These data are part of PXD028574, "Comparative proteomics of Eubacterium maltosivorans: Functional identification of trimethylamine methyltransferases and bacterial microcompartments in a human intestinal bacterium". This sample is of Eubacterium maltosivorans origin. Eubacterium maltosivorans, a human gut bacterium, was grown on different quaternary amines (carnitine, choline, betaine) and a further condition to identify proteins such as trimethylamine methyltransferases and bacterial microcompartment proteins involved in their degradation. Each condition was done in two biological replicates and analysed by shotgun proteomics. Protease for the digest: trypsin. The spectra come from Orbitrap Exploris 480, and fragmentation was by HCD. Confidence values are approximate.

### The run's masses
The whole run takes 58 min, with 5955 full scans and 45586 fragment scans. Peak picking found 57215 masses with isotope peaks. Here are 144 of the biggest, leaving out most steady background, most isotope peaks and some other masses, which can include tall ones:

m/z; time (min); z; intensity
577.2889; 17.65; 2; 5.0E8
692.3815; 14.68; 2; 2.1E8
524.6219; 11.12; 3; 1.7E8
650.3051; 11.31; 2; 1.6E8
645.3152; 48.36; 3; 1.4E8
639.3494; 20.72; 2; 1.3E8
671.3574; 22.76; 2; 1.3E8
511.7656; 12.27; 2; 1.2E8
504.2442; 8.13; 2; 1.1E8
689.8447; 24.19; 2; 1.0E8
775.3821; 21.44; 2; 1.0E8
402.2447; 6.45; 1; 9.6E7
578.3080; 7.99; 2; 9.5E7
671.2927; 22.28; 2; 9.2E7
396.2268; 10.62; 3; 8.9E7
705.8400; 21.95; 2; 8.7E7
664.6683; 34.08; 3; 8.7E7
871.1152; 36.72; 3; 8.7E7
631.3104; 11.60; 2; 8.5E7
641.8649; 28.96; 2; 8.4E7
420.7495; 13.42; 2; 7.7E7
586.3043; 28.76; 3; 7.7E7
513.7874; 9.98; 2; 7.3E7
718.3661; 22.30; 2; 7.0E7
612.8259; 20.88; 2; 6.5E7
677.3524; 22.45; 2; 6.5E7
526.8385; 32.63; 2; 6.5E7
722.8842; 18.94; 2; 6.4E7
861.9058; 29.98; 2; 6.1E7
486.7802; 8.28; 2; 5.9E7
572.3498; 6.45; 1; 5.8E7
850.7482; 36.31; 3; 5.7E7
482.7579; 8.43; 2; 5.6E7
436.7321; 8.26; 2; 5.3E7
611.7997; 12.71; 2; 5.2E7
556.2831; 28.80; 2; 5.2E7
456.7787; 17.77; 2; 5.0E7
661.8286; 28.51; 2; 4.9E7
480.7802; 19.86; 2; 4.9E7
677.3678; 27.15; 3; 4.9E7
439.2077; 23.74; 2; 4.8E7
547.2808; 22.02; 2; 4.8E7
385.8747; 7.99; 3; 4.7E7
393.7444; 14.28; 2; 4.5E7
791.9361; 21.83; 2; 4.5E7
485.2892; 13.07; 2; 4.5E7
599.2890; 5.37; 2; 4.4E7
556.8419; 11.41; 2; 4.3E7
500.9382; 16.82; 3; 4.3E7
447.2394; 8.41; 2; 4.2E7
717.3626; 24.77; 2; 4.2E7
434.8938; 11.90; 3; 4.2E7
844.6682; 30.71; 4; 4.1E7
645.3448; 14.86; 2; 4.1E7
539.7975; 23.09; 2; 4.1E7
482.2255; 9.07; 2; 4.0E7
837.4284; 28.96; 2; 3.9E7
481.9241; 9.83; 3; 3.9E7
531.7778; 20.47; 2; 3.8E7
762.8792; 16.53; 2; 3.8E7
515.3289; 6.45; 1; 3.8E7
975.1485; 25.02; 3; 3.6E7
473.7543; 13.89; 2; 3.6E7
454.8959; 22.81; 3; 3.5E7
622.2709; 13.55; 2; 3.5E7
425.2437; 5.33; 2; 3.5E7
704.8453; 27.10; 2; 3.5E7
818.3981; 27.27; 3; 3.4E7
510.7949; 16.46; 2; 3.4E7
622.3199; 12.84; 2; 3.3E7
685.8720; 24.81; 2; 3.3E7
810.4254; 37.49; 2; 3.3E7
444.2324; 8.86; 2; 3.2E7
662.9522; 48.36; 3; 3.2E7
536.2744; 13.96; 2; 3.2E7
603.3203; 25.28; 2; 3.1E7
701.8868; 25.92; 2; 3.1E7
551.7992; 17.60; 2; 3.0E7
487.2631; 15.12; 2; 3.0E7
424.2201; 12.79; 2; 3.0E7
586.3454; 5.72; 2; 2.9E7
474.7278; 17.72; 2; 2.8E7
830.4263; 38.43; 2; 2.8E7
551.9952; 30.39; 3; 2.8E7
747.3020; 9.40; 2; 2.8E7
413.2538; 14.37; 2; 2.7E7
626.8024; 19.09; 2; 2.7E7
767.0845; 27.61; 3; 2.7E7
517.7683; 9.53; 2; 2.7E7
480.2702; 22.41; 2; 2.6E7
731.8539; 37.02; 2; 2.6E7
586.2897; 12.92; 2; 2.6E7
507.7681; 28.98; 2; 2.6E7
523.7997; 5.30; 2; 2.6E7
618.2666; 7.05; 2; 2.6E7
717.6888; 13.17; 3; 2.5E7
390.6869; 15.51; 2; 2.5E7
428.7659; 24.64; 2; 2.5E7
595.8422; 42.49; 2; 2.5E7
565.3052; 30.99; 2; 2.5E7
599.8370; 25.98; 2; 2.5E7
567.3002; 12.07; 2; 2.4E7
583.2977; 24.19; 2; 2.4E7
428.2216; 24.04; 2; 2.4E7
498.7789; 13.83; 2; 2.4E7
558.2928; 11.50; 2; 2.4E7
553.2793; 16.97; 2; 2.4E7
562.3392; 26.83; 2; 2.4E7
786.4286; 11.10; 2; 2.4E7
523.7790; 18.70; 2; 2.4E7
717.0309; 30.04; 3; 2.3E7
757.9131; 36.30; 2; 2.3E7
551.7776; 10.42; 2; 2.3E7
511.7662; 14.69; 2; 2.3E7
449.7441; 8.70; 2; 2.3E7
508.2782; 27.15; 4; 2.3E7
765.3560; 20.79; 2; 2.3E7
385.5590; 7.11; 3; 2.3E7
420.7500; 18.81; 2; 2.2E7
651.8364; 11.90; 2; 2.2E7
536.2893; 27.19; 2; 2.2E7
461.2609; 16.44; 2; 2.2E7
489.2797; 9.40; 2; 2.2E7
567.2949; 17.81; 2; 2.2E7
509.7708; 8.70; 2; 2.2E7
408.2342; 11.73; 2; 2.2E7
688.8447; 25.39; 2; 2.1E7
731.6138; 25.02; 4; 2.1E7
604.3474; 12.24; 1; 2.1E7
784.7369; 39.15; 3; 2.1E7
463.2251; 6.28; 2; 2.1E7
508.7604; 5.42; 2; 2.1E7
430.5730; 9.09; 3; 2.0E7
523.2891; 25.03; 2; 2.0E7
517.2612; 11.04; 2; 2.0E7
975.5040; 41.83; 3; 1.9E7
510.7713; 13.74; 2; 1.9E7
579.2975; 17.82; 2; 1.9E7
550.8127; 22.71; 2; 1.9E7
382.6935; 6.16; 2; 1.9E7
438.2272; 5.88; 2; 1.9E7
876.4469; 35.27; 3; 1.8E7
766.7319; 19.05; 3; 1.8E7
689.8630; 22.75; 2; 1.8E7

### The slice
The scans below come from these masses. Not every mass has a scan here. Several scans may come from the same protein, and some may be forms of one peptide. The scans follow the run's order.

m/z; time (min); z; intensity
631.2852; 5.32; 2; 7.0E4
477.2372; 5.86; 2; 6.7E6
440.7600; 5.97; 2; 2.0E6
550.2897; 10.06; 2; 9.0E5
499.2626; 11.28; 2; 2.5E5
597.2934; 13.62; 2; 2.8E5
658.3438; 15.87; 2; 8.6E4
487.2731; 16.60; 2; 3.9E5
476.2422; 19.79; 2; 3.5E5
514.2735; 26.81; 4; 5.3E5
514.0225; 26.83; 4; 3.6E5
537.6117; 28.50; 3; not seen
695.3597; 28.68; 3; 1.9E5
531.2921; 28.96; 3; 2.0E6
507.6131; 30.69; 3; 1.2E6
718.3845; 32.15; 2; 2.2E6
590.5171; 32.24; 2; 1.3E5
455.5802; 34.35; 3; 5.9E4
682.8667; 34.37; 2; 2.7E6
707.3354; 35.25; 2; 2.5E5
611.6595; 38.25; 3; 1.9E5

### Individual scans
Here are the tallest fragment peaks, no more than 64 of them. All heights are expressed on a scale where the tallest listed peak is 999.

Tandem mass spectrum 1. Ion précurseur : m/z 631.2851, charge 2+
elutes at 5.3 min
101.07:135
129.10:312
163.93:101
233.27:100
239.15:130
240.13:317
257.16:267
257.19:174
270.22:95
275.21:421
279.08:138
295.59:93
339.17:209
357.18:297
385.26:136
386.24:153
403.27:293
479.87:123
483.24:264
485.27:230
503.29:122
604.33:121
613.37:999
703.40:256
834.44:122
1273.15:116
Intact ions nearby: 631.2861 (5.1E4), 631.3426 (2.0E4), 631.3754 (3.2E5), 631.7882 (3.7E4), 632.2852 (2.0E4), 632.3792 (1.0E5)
Peak labels:
485.27 b4
What it could be:
- KNKNEGEAENE (tentative)
From: Type I-B CRISPR-associated protein Cas8b/Csh1 (CPZ25_013985, A0A4P9CAB0), if the peptide is right

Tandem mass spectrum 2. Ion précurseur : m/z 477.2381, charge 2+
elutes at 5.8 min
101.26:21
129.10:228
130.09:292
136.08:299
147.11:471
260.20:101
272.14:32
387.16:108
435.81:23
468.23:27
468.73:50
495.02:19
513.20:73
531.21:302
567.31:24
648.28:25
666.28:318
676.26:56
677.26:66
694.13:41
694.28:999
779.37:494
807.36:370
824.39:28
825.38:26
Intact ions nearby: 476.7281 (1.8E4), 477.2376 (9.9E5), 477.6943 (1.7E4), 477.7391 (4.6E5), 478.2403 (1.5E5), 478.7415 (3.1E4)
Peak labels:
147.11 y1 +K
260.20 y2 +I
272.14 b2 +RD
387.16 b3 +D
531.21 b5 +GS
694.28 b6 +Y
807.36 b7 +I
129.10 y1-H2O
130.09 y1-NH3
513.20 b5-H2O
676.26 b6-H2O
666.28 a6
779.37 a7
468.23 precursor-H2O^2
468.73 precursor-NH3^2
136.08 imm Y
What it could be:
- RDDGSYIK (firm)
From: Large ribosomal subunit protein uL14 (rplN, A0A4P9C879)

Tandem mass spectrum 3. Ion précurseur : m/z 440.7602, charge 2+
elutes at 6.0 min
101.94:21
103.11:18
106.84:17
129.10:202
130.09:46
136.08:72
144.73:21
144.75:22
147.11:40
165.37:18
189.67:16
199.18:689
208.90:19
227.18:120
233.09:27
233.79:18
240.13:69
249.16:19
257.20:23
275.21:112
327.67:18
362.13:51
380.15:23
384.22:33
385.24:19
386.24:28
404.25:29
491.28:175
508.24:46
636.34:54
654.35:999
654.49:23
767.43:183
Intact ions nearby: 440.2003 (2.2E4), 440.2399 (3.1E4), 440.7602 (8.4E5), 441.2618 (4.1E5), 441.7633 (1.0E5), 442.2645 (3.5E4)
Peak labels:
147.11 y1 +K
275.21 y2 +K
404.25 y3 +E
491.28 y4 +S
654.35 y5 +Y
327.67 y5^2
767.43 y6 +I
384.22 y6^2
227.18 b2 +LI
129.10 y1-H2O
130.09 y1-NH3
257.20 y2-H2O
386.24 y3-H2O
636.34 y5-H2O
199.18 a2
508.24 internal-YSEK
136.08 imm Y
What it could be:
- LIYSEKK (firm)
From: 4Fe-4S dicluster domain-containing protein (CPZ25_017170, A0A4P9CDH4)

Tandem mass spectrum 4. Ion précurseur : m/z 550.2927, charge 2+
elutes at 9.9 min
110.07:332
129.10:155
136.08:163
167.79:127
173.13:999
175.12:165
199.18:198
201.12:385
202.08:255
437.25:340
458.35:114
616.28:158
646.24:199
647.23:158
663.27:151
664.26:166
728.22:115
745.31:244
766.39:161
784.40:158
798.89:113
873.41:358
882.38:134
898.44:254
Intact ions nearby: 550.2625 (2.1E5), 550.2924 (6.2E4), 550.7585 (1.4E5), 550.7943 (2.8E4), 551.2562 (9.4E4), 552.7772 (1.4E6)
Peak labels:
175.12 y1 +R
616.28 y4 +YYD
745.31 y5 +E
873.41 y6 +K
199.18 a2
136.08 imm Y
What it could be:
- IIKEYYDR (firm)
From: Type I-B CRISPR-associated protein Cas8b/Csh1 (CPZ25_013985, A0A4P9CAB0)

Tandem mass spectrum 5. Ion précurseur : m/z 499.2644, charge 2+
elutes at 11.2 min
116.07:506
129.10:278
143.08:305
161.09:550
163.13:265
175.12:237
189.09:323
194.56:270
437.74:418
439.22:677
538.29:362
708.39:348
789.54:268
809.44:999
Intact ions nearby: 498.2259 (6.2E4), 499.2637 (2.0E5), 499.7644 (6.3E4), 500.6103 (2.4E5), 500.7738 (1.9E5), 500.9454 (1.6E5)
Peak labels:
439.22 y3 +YEK
538.29 y4 +V
708.39 y6 +GL
809.44 y7 +T
189.09 b2 +ST
129.10 y1-H2O
161.09 a2
What it could be:
- STTGLVYEK (firm)
From: Type I-B CRISPR-associated protein Cas8b/Csh1 (CPZ25_013985, A0A4P9CAB0)

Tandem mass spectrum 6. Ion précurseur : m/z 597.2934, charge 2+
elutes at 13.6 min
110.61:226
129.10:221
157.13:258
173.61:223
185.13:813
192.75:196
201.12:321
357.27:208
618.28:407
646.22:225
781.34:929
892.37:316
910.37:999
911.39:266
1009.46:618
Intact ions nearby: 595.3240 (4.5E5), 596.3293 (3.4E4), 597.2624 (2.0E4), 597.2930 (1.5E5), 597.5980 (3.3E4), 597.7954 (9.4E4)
Peak labels:
618.28 y5
781.34 y6 +Y
910.37 y7 +E
1009.46 y8 +V
185.13 b2 +LA
892.37 y7-H2O
157.13 a2
What it could be:
- LAVEYEDAQR (good)
From: UPF0291 protein CPZ25_005440 (CPZ25_005440, A0A4P9C5Z3)

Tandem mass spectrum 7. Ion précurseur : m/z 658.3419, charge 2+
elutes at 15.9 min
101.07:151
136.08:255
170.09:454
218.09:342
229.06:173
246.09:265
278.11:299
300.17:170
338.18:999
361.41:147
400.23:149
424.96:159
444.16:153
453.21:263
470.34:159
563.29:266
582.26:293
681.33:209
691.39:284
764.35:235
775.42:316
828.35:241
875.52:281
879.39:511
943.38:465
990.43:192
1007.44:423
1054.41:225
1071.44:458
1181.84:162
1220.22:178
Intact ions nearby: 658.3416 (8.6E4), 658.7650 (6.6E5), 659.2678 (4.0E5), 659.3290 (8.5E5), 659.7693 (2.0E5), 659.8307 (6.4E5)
Peak labels:
400.23 y3 +PQR
563.29 y4 +Y
691.39 y5 +K
875.52 y7 +AI
278.11 b2 +YN
101.07 imm Q
136.08 imm Y
What it could be:
- YNYAIKYPQR (firm)
From: Type I-B CRISPR-associated protein Cas8b/Csh1 (CPZ25_013985, A0A4P9CAB0)

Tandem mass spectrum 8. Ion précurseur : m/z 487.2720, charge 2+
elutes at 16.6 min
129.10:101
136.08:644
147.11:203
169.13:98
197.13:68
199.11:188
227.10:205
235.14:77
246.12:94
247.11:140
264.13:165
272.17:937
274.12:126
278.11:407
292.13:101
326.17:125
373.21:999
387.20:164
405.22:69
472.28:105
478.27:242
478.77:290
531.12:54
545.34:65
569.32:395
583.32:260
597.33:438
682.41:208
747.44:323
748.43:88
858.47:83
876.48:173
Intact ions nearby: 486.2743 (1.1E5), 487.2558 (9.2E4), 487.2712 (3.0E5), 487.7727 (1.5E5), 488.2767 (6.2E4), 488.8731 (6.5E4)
Peak labels:
147.11 y1 +K
373.21 y3 +PE
472.28 y4 +V
569.32 y5 +P
682.41 y6 +L
292.13 b2 +QY
405.22 b3 +L
129.10 y1-H2O
274.12 b2-H2O
387.20 b3-H2O
583.32 b5-H2O
264.13 a2
478.27 precursor-H2O^2
169.13 internal-PV-CO
197.13 internal-PV
199.11 internal-PE-CO
227.10 internal-PE
326.17 internal-VPE
136.08 imm Y
478.77 precursor-H2O^2 13C
What it could be:
- QYLPVPEK (firm)
From: Type I-B CRISPR-associated protein Cas8b/Csh1 (CPZ25_013985, A0A4P9CAB0)

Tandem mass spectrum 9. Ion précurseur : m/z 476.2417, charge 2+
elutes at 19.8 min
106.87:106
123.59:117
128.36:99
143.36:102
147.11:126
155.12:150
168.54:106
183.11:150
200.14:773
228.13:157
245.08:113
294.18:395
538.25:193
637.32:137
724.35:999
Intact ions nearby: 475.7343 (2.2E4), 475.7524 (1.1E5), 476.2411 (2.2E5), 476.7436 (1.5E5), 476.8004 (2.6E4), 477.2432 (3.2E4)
Peak labels:
147.11 y1 +K
294.18 y2 +F
538.25 y4 +DE
637.32 y5 +V
724.35 y6 +S
228.13 b2 +NL
200.14 a2
245.08 internal-DE
What it could be:
- NLSVDEFK (firm)
From: UPF0291 protein CPZ25_005440 (CPZ25_005440, A0A4P9C5Z3)

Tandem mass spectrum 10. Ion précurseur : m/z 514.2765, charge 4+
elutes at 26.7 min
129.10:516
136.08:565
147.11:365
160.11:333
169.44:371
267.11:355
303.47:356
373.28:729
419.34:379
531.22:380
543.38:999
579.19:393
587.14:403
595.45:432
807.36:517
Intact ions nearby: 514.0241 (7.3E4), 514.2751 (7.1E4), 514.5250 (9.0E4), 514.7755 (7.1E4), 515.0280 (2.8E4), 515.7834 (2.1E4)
Peak labels:
147.11 y1 +K
373.28 y3 +LI
543.38 y5 +AV
531.22 b5
807.36 b7 +YI
129.10 y1-H2O
136.08 imm Y
What it could be:
- RDDGSYIKFDQNAAVLIK with an M+1 precursor (fair)
From: Large ribosomal subunit protein uL14 (rplN, A0A4P9C879), if the peptide is right

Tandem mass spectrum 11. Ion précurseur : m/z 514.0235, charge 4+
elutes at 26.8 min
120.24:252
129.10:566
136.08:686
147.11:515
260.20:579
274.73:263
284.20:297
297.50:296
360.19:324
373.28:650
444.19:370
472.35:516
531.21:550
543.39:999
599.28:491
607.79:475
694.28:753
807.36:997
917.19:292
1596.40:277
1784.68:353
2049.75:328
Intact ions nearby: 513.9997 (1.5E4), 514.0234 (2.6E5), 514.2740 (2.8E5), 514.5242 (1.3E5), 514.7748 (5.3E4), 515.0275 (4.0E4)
Against scan 2, the neutral mass is about 1099.60 Da heavier. The peaks in common include that scan's b6, b7, y1 and y2.
Peak labels:
147.11 y1 +K
260.20 y2 +I
373.28 y3 +L
472.35 y4 +V
543.39 y5 +A
444.19 b4
694.28 b6 +SY
807.36 b7 +I
599.28 b10^2 +KFD
129.10 y1-H2O
284.20 internal-AVL
136.08 imm Y
What it could be:
- RDDGSYIKFDQNAAVLIK (firm)
From: Large ribosomal subunit protein uL14 (rplN, A0A4P9C879)

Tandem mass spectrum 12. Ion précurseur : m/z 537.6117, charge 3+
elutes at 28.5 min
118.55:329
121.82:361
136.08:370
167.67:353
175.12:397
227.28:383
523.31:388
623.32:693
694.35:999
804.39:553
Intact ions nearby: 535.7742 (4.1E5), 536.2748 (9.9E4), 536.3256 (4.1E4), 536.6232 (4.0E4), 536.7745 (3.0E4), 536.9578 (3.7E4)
Peak labels:
175.12 y1 +R
623.32 y5
694.35 y6 +A
804.39 b7
136.08 imm Y
What it could be:
- KTDSQMLIAGYLDR (good)
From: Type I-B CRISPR-associated protein Cas8b/Csh1 (CPZ25_013985, A0A4P9CAB0)

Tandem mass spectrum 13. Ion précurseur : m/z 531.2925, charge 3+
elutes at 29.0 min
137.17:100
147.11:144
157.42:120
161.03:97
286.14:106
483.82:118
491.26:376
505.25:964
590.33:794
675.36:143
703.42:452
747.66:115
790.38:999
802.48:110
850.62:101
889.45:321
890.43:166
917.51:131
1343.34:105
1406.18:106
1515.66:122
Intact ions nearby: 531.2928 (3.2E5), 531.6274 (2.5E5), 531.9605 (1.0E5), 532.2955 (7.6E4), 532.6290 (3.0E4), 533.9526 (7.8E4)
Peak labels:
147.11 y1 +K
491.26 y4 +C(pam)AV
590.33 y5 +V
703.42 y6 +I
802.48 y7 +V
917.51 y8 +D
505.25 b4
675.36 b6 +IG
790.38 b7 +D
889.45 b8 +V
286.14 internal-IGD
What it could be:
- RYANIGDVIVC(pam)AVK (fair)
From: Large ribosomal subunit protein uL14 (rplN, A0A4P9C879), if the peptide is right

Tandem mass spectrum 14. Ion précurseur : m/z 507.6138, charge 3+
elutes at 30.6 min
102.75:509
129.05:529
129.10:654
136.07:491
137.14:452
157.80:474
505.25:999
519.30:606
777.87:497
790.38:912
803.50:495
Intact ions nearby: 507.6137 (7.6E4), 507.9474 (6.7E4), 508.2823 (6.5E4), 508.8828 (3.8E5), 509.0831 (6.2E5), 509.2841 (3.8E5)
Peak labels:
519.30 y5
505.25 b4
790.38 b7 +IGD
129.10 y1-H2O
136.07 imm Y
What it could be:
- RYANIGDVIVCAVK (tentative)
From: Large ribosomal subunit protein uL14 (rplN, A0A4P9C879), if the peptide is right

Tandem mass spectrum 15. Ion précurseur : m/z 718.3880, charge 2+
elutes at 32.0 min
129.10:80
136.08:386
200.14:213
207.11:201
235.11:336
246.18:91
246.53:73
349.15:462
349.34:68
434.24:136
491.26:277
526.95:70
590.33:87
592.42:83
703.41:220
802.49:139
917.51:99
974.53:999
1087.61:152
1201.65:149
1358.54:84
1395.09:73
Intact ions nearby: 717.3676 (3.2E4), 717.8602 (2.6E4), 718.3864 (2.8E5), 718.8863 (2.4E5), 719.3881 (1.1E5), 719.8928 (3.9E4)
Peak labels:
246.18 y2 +VK
491.26 y4 +C(pam)A
590.33 y5 +V
703.41 y6 +I
802.49 y7 +V
917.51 y8 +D
974.53 y9 +G
1087.61 y10 +I
1201.65 y11 +N
235.11 b2 +YA
349.15 b3 +N
129.10 y1-H2O
207.11 a2
136.08 imm Y
What it could be:
- YANIGDVIVC(pam)AVK (tentative)
From: Large ribosomal subunit protein uL14 (rplN, A0A4P9C879), if the peptide is right

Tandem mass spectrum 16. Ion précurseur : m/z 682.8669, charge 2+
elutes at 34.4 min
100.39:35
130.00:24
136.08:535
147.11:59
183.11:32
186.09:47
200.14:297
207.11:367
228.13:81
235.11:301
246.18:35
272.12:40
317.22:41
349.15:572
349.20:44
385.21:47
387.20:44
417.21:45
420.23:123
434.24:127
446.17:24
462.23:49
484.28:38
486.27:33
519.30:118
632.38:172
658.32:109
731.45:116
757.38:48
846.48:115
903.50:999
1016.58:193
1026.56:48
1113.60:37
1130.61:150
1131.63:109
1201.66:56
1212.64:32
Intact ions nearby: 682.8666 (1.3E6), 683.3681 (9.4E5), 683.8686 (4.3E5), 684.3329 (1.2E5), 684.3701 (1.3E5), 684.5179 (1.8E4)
Peak labels:
147.11 y1 +K
246.18 y2 +V
317.22 y3 +A
420.23 y4 +C
519.30 y5 +V
632.38 y6 +I
731.45 y7 +V
846.48 y8 +D
903.50 y9 +G
1016.58 y10 +I
1201.66 y12 +AN
235.11 b2 +YA
349.15 b3 +N
462.23 b4 +I
1113.60 y11-NH3
207.11 a2
434.24 a4
186.09 internal-AN
200.14 internal-NI-CO
228.13 internal-NI
272.12 internal-GDV
385.21 internal-IGDV
387.20 internal-IVCA
136.08 imm Y
What it could be:
- YANIGDVIVCAVK (firm)
From: Large ribosomal subunit protein uL14 (rplN, A0A4P9C879)

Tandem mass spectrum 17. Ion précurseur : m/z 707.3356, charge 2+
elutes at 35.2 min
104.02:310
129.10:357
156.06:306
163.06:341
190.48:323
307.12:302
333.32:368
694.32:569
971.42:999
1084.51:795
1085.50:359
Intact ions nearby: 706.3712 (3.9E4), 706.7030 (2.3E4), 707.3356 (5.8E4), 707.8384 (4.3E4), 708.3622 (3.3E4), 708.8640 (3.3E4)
Peak labels:
694.32 y6
971.42 y8 +NY
1084.51 y9 +L
What it could be:
- ESILNYFEGGER (good)
From: Type I-B CRISPR-associated protein Cas8b/Csh1 (CPZ25_013985, A0A4P9CAB0)

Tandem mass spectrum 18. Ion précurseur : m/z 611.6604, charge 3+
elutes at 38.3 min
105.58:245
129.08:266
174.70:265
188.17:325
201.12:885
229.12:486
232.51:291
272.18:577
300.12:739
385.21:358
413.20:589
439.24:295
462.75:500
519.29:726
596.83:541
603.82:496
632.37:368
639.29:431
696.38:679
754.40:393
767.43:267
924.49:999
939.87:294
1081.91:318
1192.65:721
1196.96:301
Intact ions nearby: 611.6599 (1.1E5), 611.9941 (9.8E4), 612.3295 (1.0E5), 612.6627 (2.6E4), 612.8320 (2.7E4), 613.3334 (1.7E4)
Peak labels:
1192.65 y10
596.83 y10^2
229.12 b2 +VE
413.20 b4 +PS
201.12 a2
385.21 a4
300.12 internal-PSD
What it could be:
- VEPSDIPELVEEHLVK (good)
From: 4Fe-4S dicluster domain-containing protein (CPZ25_017170, A0A4P9CDH4)

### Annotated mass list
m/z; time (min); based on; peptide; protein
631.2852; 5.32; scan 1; KNKNEGEAENE (uncertain); Type I-B CRISPR-associated protein Cas8b/Csh1 (A0A4P9CAB0), if the peptide is right
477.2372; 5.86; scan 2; RDDGSYIK; rplN
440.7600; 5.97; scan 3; LIYSEKK; 4Fe-4S dicluster domain-containing protein (A0A4P9CDH4)
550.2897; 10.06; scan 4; IIKEYYDR; Type I-B CRISPR-associated protein Cas8b/Csh1 (A0A4P9CAB0)
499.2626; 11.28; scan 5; STTGLVYEK; Type I-B CRISPR-associated protein Cas8b/Csh1 (A0A4P9CAB0)
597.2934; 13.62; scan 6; LAVEYEDAQR; UPF0291 protein CPZ25_005440 (A0A4P9C5Z3)
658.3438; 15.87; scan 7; YNYAIKYPQR; Type I-B CRISPR-associated protein Cas8b/Csh1 (A0A4P9CAB0)
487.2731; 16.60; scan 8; QYLPVPEK; Type I-B CRISPR-associated protein Cas8b/Csh1 (A0A4P9CAB0)
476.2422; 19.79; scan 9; NLSVDEFK; UPF0291 protein CPZ25_005440 (A0A4P9C5Z3)
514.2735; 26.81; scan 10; RDDGSYIKFDQNAAVLIK with an M+1 precursor (uncertain); rplN, if the peptide is right
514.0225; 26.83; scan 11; RDDGSYIKFDQNAAVLIK; rplN
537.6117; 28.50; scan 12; KTDSQMLIAGYLDR; Type I-B CRISPR-associated protein Cas8b/Csh1 (A0A4P9CAB0)
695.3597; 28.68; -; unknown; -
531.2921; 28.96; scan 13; RYANIGDVIVC(pam)AVK (uncertain); rplN, if the peptide is right
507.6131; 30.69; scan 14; RYANIGDVIVCAVK (uncertain); rplN, if the peptide is right
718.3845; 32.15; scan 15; YANIGDVIVC(pam)AVK (only a guess); rplN, if the peptide is right
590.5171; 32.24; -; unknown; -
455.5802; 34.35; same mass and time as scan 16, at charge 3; YANIGDVIVCAVK; rplN
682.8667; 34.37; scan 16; YANIGDVIVCAVK; rplN
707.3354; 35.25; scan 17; ESILNYFEGGER; Type I-B CRISPR-associated protein Cas8b/Csh1 (A0A4P9CAB0)
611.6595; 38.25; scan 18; VEPSDIPELVEEHLVK; 4Fe-4S dicluster domain-containing protein (A0A4P9CDH4)

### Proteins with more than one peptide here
- Scans 2, 11 and 16: 3 peptides of Large ribosomal subunit protein uL14 (rplN, A0A4P9C879). These scans cover residues 32-44 and 71-88 of its 122 residues. Scans 10, 13, 14 and 15 may belong here too.
- Scans 3 and 18: 2 peptides of 4Fe-4S dicluster domain-containing protein (CPZ25_017170, A0A4P9CDH4). These scans cover residues 70-85 and 92-98 of its 599 residues.
- Scans 4, 5, 7, 8, 12 and 17: 6 peptides of Type I-B CRISPR-associated protein Cas8b/Csh1 (CPZ25_013985, A0A4P9CAB0). These scans cover residues 111-118, 325-341, 434-445, 523-532 and 549-562 of its 579 residues. Scan 1 may belong here too.
- Scans 6 and 9: 2 peptides of UPF0291 protein CPZ25_005440 (CPZ25_005440, A0A4P9C5Z3). These scans cover residues 78-87 and 262-269 of its 297 residues.